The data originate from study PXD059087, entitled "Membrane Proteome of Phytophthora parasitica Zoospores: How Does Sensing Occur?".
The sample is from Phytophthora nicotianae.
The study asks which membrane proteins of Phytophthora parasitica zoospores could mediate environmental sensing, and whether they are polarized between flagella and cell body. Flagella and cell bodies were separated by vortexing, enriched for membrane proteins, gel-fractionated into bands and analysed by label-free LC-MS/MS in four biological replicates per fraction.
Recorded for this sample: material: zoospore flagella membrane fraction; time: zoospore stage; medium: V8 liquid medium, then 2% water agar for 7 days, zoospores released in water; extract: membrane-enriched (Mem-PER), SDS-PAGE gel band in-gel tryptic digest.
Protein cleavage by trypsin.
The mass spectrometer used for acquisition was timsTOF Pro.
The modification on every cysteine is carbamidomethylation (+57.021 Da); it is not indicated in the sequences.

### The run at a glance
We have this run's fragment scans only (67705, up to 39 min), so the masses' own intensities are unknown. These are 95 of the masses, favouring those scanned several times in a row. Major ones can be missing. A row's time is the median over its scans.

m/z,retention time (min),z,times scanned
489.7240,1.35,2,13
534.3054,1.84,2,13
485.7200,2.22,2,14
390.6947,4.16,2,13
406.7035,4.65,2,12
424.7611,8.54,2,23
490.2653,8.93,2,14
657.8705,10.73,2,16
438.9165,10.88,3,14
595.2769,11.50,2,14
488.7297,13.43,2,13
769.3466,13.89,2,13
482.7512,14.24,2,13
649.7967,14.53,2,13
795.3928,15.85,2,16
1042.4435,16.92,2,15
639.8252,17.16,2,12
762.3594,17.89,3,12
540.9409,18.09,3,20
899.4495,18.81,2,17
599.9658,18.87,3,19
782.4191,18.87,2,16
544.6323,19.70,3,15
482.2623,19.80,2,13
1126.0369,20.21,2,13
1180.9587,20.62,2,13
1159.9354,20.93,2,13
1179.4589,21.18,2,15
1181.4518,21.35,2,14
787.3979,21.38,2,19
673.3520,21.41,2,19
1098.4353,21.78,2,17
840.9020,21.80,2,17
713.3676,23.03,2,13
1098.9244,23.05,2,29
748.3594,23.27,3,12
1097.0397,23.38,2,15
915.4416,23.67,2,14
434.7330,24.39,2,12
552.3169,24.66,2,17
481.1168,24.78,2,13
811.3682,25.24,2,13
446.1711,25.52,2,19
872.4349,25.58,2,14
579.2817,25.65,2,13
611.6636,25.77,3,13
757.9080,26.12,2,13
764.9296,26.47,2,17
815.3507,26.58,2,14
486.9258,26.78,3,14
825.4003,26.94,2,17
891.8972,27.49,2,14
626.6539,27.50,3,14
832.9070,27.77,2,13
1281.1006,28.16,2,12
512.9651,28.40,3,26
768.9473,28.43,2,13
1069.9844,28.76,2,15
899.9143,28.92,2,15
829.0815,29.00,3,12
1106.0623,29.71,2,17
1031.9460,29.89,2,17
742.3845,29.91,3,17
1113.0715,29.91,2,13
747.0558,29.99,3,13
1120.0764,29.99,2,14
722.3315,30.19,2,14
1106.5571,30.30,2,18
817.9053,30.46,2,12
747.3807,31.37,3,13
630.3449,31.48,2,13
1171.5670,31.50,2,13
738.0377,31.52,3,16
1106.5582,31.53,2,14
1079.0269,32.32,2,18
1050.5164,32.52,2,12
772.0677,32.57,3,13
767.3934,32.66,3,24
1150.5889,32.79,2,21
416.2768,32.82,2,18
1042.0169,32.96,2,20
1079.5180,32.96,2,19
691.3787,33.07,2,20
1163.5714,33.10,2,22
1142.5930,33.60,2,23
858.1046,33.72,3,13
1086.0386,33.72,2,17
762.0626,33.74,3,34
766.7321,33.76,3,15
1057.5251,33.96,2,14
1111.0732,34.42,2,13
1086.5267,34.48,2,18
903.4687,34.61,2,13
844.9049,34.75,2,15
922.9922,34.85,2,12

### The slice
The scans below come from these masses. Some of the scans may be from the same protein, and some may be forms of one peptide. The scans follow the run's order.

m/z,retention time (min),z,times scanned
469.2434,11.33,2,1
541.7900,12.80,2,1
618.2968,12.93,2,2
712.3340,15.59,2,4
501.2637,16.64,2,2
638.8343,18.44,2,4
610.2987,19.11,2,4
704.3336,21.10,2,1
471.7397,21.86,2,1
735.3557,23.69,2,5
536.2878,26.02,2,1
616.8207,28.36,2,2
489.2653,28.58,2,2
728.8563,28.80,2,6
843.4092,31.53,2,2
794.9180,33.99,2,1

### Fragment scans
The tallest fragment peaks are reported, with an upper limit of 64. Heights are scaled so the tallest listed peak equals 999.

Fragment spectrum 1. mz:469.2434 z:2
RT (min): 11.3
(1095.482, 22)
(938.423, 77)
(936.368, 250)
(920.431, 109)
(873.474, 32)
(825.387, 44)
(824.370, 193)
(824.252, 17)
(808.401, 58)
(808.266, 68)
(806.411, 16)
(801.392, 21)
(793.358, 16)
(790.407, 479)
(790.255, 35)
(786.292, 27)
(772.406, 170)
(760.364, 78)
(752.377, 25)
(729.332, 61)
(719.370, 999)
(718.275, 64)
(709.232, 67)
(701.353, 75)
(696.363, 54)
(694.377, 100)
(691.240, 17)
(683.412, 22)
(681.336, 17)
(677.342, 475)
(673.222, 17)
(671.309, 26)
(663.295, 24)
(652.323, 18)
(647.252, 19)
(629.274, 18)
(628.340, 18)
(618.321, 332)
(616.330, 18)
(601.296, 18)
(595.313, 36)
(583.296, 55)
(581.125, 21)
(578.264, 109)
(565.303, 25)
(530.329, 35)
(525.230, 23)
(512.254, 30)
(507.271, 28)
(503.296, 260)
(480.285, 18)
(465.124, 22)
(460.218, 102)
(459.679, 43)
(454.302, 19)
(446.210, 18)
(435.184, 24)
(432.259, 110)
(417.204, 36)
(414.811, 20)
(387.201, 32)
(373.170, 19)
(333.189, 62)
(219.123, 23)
Peak assignments: y7 at 719.37 | y8 at 790.41 | y6 at 618.32 | y5 at 503.30 | y8-H2O at 772.41 | y4 at 432.26 | y7-H2O at 701.35 | y3 at 333.19 | b4 at 435.18 | y6-NH3 at 601.30
Sequence: FATDAVASR, very strong, 99%

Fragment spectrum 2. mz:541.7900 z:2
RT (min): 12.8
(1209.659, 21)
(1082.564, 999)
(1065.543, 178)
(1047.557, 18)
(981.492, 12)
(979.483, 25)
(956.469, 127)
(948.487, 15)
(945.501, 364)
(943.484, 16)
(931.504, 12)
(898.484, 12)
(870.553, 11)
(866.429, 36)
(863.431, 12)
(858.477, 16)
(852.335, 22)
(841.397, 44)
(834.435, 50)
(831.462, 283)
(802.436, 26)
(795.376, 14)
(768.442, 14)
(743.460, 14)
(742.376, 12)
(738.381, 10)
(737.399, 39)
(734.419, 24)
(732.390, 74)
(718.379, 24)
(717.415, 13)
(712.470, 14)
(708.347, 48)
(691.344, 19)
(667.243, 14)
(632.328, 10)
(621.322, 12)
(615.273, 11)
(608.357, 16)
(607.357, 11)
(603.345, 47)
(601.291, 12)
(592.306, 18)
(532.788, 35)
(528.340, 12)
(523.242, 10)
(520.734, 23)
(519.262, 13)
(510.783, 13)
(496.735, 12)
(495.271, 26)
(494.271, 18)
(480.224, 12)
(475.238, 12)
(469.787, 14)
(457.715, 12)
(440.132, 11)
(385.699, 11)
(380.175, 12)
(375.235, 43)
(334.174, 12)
Peak assignments: p at 1082.56 | y8 at 945.50 | y7 at 831.46 | y6 at 732.39 | y5 at 603.35 | y3 at 375.24 | p-H2O²⁺ at 532.79 | b7 at 795.38 | b4 at 480.22
Sequence: HNVELDSLR, strong, 90%

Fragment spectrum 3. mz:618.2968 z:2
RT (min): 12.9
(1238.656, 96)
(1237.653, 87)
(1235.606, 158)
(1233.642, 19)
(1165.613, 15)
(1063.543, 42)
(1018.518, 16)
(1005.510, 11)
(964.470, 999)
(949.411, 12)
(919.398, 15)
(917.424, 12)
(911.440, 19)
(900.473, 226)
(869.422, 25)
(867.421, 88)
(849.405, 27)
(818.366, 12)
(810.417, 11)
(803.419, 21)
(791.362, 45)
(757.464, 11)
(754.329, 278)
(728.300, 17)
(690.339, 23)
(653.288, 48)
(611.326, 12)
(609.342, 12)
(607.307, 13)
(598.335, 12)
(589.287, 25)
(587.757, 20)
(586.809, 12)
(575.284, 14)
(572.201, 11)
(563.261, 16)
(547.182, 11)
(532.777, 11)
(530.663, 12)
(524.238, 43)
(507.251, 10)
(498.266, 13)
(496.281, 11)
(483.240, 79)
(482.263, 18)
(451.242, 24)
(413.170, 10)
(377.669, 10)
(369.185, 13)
Peak assignments: y8 at 964.47 | y6 at 754.33 | y8-CH4SO at 900.47 | y7 at 867.42 | y5 at 653.29 | y4 at 524.24 | y9 at 1063.54 | y7-H2O at 849.41 | y5-CH4SO at 589.29 | y7-CH4SO at 803.42 | b5 at 482.26 | y6²⁺ at 377.67
Sequence: GDVPLTETM(ox)EK, very strong, 99%

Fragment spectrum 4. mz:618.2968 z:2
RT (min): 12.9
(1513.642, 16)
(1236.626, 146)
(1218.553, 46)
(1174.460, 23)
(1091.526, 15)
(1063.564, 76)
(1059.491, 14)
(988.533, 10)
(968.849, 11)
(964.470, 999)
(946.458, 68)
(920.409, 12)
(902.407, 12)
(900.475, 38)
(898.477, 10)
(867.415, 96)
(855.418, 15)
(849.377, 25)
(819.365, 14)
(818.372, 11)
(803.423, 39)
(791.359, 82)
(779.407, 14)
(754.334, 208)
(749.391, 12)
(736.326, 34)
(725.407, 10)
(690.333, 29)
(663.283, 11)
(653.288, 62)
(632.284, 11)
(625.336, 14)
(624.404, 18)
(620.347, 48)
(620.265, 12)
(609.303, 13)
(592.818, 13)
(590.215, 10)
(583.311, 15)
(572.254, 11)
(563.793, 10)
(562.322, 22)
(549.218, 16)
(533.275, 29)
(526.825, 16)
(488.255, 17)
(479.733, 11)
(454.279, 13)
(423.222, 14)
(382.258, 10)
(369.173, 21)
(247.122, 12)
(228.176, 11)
Same precursor as scan 3 and at about the same time. Shared peaks include that scan's y5, y6, y7 and y8.
Peak assignments: y8 at 964.47 | y6 at 754.33 | y7 at 867.42 | y8-H2O at 946.46 | y5 at 653.29 | y7-CH4SO at 803.42 | y8-CH4SO at 900.48 | y6-H2O at 736.33 | y6-CH4SO at 690.33 | b4 at 369.17 | b6 at 583.31
Sequence: GDVPLTETM(ox)EK, strong, 90%

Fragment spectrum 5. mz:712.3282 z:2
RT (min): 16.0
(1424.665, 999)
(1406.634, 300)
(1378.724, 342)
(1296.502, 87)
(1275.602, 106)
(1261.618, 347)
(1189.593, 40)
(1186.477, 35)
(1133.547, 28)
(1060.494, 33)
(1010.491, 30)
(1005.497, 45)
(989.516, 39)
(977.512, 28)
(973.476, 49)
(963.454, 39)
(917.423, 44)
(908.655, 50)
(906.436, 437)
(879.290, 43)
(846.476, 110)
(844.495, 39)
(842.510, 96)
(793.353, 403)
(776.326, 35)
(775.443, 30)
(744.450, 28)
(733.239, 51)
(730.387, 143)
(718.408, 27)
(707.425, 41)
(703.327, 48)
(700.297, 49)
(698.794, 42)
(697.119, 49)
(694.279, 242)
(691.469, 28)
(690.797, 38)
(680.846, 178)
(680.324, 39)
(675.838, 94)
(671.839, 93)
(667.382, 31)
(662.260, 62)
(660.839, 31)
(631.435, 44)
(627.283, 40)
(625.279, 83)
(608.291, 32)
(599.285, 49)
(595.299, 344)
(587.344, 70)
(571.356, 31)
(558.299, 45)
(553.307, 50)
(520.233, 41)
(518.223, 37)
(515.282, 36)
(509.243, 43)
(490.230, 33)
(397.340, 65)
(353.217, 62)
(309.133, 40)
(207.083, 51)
Peak assignments: y7 at 906.44 | y6 at 793.35 | y10²⁺ at 595.30 | y5 at 694.28 | b7 at 730.39 | a2 at 207.08 | p-H2O²⁺ at 703.33 | y8 at 1005.50 | y10 at 1189.59 | y6-NH3 at 776.33
Sequence: M(ox)SPSVLVACCQR, strong, 90%

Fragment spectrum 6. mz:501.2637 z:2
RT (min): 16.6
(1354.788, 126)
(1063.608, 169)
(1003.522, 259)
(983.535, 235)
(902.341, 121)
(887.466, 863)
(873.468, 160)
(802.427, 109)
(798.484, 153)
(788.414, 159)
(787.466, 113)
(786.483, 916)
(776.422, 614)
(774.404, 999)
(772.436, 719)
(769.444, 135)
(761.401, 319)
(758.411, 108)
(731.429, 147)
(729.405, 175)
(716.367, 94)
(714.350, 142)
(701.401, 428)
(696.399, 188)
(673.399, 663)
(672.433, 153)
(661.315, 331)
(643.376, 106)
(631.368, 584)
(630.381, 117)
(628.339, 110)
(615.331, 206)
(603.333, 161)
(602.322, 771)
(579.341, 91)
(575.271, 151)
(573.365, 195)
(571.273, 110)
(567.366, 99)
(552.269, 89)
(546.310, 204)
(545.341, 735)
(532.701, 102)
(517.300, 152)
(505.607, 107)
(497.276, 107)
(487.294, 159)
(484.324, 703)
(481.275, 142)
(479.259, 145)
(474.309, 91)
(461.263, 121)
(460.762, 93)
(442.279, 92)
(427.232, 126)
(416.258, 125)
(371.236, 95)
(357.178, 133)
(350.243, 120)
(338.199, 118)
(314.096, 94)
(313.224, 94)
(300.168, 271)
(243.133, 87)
Peak assignments: none made
Sequence: unassigned

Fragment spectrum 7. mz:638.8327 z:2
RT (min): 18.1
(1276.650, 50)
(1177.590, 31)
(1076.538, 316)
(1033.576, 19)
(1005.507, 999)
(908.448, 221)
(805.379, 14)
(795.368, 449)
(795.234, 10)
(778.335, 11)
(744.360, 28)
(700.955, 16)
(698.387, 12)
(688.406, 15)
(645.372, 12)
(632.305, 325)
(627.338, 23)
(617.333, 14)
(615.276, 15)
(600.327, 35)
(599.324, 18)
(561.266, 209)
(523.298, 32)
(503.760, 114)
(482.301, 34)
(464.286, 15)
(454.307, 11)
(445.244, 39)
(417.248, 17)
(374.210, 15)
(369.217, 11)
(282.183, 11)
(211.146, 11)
Peak assignments: y9 at 1005.51 | y7 at 795.37 | y6 at 632.31 | y10 at 1076.54 | y8 at 908.45 | y5 at 561.27 | internal APLY at 445.24 | b5 at 482.30 | y11 at 1177.59 | internal PLY at 374.21 | y6-NH3 at 615.28 | b5-H2O at 464.29 | b7-H2O at 698.39 | b6 at 645.37 | b4 at 369.22 | internal APL at 282.18 | y7-NH3 at 778.34 | a5 at 454.31 | internal PL at 211.15
Sequence: VTAPLYAPSDSR, very strong, 99%

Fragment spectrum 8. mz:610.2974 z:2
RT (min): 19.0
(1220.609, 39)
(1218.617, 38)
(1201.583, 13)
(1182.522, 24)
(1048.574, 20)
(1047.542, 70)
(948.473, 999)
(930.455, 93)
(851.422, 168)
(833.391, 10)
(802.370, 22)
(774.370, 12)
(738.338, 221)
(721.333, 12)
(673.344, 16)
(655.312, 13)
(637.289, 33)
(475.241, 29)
Relative to scan 3, this peptide measures about 16.00 Da lighter. Moved by the same mass: scan 3's y5 to 637.29, y6 to 738.34, y7 to 851.42, y8 to 948.47, y9 to 1047.54.
Peak assignments: y8 at 948.47 | y6 at 738.34 | y7 at 851.42 | y9 at 1047.54 | y5 at 637.29
Sequence: GDVPLTETMEK, very strong, 99%

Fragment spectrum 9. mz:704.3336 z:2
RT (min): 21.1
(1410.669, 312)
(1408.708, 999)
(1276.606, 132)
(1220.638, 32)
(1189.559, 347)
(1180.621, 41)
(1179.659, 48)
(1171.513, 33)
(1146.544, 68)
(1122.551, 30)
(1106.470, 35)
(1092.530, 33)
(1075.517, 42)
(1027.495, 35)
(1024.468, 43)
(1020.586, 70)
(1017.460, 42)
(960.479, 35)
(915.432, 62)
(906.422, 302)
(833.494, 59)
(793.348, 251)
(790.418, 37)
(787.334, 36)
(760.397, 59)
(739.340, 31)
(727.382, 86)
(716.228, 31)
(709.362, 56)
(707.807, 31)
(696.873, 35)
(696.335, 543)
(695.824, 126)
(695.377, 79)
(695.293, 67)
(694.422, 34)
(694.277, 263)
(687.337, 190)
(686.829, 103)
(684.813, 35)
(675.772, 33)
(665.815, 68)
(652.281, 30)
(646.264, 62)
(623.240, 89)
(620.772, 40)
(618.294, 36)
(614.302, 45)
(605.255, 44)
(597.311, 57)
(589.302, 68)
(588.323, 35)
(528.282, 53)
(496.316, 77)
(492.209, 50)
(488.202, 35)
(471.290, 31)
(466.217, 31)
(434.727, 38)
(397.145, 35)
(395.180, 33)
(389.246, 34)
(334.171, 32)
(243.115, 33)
Compared with scan 5, the neutral mass is about 15.99 Da lighter. Recurring here: that scan's y5, y6 and y7.
Peak assignments: y10 at 1189.56 | y7 at 906.42 | y5 at 694.28 | y6 at 793.35 | y11 at 1276.61 | p-NH3²⁺ at 695.82 | y4 at 623.24 | internal PSVLV at 496.32 | b6-H2O at 597.31 | y9-NH3 at 1075.52 | y9 at 1092.53
Sequence: MSPSVLVACCQR, very strong, 99%

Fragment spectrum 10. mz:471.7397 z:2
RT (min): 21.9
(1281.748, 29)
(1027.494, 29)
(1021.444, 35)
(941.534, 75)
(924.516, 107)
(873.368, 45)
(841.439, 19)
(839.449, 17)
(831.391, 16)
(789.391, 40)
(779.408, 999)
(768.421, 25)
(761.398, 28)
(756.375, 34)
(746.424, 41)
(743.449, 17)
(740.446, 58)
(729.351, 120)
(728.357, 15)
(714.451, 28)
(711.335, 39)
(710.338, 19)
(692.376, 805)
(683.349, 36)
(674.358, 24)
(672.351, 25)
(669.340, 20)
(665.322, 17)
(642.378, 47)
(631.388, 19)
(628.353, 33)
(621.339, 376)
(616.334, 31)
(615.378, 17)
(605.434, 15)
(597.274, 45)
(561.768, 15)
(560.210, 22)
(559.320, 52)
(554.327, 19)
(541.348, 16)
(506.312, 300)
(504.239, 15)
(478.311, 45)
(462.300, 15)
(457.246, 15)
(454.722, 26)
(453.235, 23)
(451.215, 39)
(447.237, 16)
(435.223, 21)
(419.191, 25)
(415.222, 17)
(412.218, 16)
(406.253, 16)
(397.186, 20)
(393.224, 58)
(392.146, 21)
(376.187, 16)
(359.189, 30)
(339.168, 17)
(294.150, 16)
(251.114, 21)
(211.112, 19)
Peak assignments: y7 at 779.41 | y6 at 692.38 | y5 at 621.34 | y4 at 506.31 | y3 at 393.22 | y7-H2O at 761.40 | a3 at 294.15 | internal DLF at 376.19
Sequence: YSADLFAR, very strong, 99%

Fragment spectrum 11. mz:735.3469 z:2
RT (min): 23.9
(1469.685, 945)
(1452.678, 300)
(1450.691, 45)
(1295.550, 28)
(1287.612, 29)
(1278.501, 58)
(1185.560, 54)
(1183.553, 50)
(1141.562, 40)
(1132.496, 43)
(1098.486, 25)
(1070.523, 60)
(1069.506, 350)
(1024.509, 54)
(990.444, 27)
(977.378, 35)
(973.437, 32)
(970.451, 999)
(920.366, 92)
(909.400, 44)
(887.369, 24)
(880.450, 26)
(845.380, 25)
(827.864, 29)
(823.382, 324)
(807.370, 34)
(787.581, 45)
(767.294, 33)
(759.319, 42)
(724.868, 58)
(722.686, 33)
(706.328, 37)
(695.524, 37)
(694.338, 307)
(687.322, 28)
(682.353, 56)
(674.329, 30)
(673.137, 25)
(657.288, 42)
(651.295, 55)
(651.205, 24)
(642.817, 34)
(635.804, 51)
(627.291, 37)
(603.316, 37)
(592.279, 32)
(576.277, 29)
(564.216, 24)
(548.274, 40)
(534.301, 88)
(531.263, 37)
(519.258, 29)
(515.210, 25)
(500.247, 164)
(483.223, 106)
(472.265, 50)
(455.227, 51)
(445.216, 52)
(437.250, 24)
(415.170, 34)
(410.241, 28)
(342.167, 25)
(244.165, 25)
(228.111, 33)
Peak assignments: y7 at 970.45 | p at 1469.69 | y8 at 1069.51 | y6 at 823.38 | y5 at 694.34 | b6 at 500.25 | b6-NH3 at 483.22 | y4 at 534.30 | y10²⁺ at 635.80 | y9 at 1183.55 | b11 at 1132.50 | b8-NH3 at 759.32 | y10-NH3²⁺ at 627.29 | y9²⁺ at 592.28 | b12 at 1295.55 | y3 at 437.25
Sequence: AGASNVFECPVYR, very strong, 99%

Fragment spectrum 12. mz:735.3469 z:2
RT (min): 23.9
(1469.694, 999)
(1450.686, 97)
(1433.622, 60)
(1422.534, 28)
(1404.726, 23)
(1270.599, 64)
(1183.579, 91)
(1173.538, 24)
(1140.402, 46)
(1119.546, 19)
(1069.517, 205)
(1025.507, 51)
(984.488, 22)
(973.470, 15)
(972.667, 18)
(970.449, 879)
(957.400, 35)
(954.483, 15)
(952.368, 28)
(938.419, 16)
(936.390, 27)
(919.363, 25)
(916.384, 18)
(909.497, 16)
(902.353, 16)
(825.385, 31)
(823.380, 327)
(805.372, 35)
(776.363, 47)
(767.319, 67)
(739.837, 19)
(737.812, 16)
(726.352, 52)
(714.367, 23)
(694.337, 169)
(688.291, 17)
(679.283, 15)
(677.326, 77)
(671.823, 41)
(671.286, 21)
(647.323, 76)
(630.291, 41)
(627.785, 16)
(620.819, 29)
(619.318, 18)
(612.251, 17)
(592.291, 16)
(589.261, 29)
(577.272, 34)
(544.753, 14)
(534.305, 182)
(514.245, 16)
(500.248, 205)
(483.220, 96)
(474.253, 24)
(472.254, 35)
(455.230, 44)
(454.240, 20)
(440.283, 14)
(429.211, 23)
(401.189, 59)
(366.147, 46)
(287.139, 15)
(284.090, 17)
The same precursor as scan 11 and at about the same time. The peaks in common include that scan's b6, y4, y5, y6, y7, y8 and y9²⁺.
Peak assignments: p at 1469.69 | y7 at 970.45 | y6 at 823.38 | y8 at 1069.52 | b6 at 500.25 | y4 at 534.31 | y5 at 694.34 | b6-NH3 at 483.22 | b7 at 647.32 | y10 at 1270.60 | p-H2O²⁺ at 726.35 | b8 at 776.36 | b7-NH3 at 630.29 | a6 at 472.25 | y6-H2O at 805.37 | b9 at 936.39 | b9-NH3 at 919.36 | a7 at 619.32 | y9²⁺ at 592.29 | b4 at 287.14
Sequence: AGASNVFECPVYR, very strong, 99%

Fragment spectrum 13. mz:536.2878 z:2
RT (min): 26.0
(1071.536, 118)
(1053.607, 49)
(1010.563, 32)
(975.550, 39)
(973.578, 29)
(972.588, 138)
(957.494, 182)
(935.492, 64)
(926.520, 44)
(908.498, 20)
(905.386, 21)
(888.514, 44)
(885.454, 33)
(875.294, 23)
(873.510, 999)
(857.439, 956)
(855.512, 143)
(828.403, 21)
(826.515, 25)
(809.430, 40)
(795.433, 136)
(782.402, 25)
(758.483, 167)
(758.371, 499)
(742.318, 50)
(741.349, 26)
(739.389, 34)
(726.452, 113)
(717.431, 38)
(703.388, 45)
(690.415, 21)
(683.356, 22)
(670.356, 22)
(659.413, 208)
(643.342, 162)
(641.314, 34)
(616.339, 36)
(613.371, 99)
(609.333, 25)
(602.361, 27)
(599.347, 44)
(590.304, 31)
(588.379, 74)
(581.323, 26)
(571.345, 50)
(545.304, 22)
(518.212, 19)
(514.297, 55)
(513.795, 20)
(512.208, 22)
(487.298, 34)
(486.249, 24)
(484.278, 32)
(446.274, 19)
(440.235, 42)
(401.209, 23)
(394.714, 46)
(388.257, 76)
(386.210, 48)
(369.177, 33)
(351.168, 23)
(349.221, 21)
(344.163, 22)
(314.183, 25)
Peak assignments: y7 at 857.44 | y6 at 758.37 | y5 at 643.34 | y4 at 514.30 | y6-NH3 at 741.35 | b7-H2O at 782.40 | y3 at 401.21
Sequence: TIVDELEPR, strong, 85%; anything else, very weak, 15%
Probable co-eluting peptide: VVDVATVLQK, 2+, precursor 536.33. Ions: y3 at 388.26 | b5 at 484.28 | y6 at 659.41 | y7 at 758.48 | y8 at 873.51

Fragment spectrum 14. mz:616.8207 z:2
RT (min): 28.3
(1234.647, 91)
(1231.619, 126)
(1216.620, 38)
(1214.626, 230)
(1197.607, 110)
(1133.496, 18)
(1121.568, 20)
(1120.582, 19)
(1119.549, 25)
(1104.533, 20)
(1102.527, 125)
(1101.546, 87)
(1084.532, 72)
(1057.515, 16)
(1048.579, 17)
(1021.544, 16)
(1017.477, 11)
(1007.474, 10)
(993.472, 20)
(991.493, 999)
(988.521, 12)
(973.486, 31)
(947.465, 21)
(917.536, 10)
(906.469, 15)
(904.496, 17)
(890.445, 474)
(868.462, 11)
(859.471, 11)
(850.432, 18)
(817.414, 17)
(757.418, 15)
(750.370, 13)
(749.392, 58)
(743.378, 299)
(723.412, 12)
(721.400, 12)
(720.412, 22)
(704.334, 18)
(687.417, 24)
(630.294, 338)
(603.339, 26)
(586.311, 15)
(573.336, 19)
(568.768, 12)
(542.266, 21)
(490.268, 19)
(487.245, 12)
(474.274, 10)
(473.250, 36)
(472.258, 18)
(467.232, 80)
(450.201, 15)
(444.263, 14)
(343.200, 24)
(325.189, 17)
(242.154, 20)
Peak assignments: y7 at 991.49 | y6 at 890.45 | y4 at 630.29 | y5 at 743.38 | y8-NH3 at 1102.53 | y8-H2O at 1101.55 | y3 at 467.23 | b6-NH3 at 749.39 | b4-NH3 at 473.25 | y7-H2O at 973.49 | y8 at 1119.55 | b3 at 343.20 | b2 at 242.15 | b4 at 490.27 | b4-H2O at 472.26 | b3-H2O at 325.19 | y3-NH3 at 450.20 | y7-H2O²⁺ at 487.25
Sequence: LQTFLYYER, very strong, 99%

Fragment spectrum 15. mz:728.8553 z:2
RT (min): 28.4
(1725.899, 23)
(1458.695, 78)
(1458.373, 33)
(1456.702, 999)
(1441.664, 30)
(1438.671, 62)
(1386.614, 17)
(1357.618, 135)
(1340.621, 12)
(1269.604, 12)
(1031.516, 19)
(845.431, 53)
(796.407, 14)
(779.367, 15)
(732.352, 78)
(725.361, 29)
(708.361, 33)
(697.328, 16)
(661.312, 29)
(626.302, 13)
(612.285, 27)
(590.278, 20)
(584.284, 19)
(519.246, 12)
Peak assignments: p at 1456.70 | y12 at 1357.62 | y7 at 732.35 | y8 at 845.43 | b6 at 725.36 | y6 at 661.31 | b5 at 612.29 | y5 at 590.28 | y9 at 1031.52 | a5 at 584.28 | b7-NH3 at 779.37 | b7 at 796.41 | internal PDNWL at 626.30 | y12-NH3 at 1340.62 | y4 at 519.25
Sequence: VPDNWLAAACPSR, very strong, 99%

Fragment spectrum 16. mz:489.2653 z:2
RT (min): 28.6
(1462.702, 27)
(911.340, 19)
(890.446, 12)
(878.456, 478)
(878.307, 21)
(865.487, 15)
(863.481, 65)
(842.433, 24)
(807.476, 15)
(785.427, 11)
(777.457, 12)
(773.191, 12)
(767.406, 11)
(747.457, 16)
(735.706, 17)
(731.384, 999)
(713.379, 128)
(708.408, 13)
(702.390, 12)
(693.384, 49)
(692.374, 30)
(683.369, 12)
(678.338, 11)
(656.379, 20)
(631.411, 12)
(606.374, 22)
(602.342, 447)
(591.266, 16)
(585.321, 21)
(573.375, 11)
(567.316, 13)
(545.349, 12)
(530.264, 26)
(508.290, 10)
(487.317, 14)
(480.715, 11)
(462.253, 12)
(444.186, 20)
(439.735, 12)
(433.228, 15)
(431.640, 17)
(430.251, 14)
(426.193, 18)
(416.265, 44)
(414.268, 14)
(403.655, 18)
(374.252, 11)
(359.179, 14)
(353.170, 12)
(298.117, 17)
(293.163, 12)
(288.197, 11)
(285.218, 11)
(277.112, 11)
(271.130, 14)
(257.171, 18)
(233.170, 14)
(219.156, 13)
Peak assignments: y5 at 731.38 | y6 at 878.46 | y4 at 602.34 | y5-H2O at 713.38 | y3 at 416.27 | y4-NH3 at 585.32 | y6²⁺ at 439.74 | y4-NH3²⁺ at 293.16
Sequence: VFEWQLR, very strong, 98%

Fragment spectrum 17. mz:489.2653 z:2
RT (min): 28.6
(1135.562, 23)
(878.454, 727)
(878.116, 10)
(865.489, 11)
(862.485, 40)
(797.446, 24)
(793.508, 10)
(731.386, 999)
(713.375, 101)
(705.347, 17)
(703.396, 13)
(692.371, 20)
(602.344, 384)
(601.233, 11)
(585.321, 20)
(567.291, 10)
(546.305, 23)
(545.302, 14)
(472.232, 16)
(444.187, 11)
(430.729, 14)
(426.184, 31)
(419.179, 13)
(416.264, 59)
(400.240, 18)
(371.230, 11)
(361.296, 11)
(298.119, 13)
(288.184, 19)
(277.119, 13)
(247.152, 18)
Same precursor as scan 16 and at about the same time. The peaks in common include scan 16's y3, y4, y5 and y6.
Peak assignments: y5 at 731.39 | y6 at 878.45 | y4 at 602.34 | y5-H2O at 713.38 | y3 at 416.26 | y4-NH3 at 585.32 | y6-H2O²⁺ at 430.73 | internal FE at 277.12 | internal EWQ at 444.19
Sequence: VFEWQLR, very strong, 99%

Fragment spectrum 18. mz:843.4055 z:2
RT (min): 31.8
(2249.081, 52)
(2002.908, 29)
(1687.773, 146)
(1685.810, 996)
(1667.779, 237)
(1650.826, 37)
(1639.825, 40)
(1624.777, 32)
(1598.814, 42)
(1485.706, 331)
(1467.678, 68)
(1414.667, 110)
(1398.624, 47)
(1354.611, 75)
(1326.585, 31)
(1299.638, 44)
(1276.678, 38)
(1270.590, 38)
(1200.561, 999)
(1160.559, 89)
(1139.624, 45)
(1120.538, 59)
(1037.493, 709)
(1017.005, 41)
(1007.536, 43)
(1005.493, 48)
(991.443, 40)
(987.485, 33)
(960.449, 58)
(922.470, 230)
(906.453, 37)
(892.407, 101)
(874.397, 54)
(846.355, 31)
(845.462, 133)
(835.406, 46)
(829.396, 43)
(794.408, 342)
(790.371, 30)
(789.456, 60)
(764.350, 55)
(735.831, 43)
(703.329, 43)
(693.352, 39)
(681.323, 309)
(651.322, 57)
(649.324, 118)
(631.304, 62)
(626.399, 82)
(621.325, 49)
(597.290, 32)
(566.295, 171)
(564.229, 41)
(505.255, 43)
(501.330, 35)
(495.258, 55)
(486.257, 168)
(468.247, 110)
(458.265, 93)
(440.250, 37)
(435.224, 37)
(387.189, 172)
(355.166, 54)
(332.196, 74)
Peak assignments: y10 at 1200.56 | p at 1685.81 | y9 at 1037.49 | y7 at 794.41 | y13 at 1485.71 | y6 at 681.32 | y8 at 922.47 | b4 at 387.19 | y5 at 566.30 | b5 at 486.26 | b6 at 649.32 | b5-H2O at 468.25 | y12 at 1414.67 | b8 at 892.41 | a5 at 458.27 | b12 at 1354.61 | y3 at 332.20 | y13-H2O at 1467.68 | b6-H2O at 631.30 | y4 at 495.26 | b7 at 764.35 | b8-H2O at 874.40 | a6 at 621.33 | b9 at 1005.49 | y11 at 1299.64 | b9-H2O at 987.49
Sequence: SIADVYDQLDAYNAK, very strong, 99%

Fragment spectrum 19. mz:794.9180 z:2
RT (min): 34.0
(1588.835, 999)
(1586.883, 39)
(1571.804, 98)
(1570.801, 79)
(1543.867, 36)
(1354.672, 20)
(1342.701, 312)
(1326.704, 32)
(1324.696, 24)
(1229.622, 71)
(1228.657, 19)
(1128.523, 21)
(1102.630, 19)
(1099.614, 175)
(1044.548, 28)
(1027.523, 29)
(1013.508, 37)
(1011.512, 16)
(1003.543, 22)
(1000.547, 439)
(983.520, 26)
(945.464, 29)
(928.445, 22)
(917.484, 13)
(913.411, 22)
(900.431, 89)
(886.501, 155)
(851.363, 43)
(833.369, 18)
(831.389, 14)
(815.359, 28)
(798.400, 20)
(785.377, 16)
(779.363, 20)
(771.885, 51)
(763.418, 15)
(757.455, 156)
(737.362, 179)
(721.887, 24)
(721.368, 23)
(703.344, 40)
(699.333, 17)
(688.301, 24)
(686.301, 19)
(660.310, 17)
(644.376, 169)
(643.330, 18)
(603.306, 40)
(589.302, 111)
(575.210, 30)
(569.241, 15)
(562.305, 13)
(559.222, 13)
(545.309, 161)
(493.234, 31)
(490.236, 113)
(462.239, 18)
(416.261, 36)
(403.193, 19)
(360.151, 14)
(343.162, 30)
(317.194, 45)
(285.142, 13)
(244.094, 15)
Peak assignments: p at 1588.84 | y9 at 1000.55 | y12 at 1342.70 | y10 at 1099.61 | y6 at 644.38 | y5 at 545.31 | y7 at 757.46 | y8 at 886.50 | b4 at 490.24 | b5 at 589.30 | y3 at 317.19 | b6 at 703.34 | y4 at 416.26 | internal VNE at 343.16 | b9-NH3 at 1027.52 | b8 at 945.46 | b9 at 1044.55 | b7-NH3 at 815.36 | y9-NH3 at 983.52 | y12-H2O at 1324.70 | b8-NH3 at 928.45 | y11 at 1228.66 | a4 at 462.24 | internal NE at 244.09
Sequence: FVNEVNELVEVAAR, very strong, 99%

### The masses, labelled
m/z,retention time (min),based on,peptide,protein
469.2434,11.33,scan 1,FATDAVASR,"Dynein beta chain, flagellar outer arm (W2JQP4)"
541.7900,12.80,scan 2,HNVELDSLR,"Dynein beta chain, flagellar outer arm (W2JQP4)"
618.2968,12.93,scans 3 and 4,GDVPLTETM(ox)EK,"Dynein beta chain, flagellar outer arm (W2JQP4)"
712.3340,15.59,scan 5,M(ox)SPSVLVACCQR,"Dynein beta chain, flagellar outer arm (W2JQP4)"
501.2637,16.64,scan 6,unlabelled,-
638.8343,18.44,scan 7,VTAPLYAPSDSR,"Dynein beta chain, flagellar outer arm (W2JQP4)"
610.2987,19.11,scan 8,GDVPLTETMEK,"Dynein beta chain, flagellar outer arm (W2JQP4)"
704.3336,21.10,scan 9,MSPSVLVACCQR,"Dynein beta chain, flagellar outer arm (W2JQP4)"
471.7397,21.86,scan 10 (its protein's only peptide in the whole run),YSADLFAR,FAM21/CAPZIP domain-containing protein (W2L6P2) (rests on one peptide)
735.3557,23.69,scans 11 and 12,AGASNVFECPVYR,"Dynein beta chain, flagellar outer arm (W2JQP4)"
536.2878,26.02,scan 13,TIVDELEPR,"Dynein beta chain, flagellar outer arm (W2JQP4)"
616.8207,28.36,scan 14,LQTFLYYER,"Dynein beta chain, flagellar outer arm (W2JQP4)"
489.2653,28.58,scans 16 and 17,VFEWQLR,"Dynein beta chain, flagellar outer arm (W2JQP4)"
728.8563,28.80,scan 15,VPDNWLAAACPSR,"Dynein beta chain, flagellar outer arm (W2JQP4)"
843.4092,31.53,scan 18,SIADVYDQLDAYNAK,"Dynein beta chain, flagellar outer arm (W2JQP4)"
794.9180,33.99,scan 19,FVNEVNELVEVAAR,"Dynein beta chain, flagellar outer arm (W2JQP4)"

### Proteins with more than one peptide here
- Scans 1, 2, 3, 4, 5, 7, 8, 9, 11, 12, 13, 14, 15, 16, 17, 18 and 19: 12 peptides of Dynein beta chain, flagellar outer arm (L916_01703, W2JQP4). These scans cover residues 52-60, 1345-1371, 1540-1553, 1659-1665, 1724-1735, 4432-4440, 4758-4790, 4844-4852 and 4932-4944 of its 4979 residues.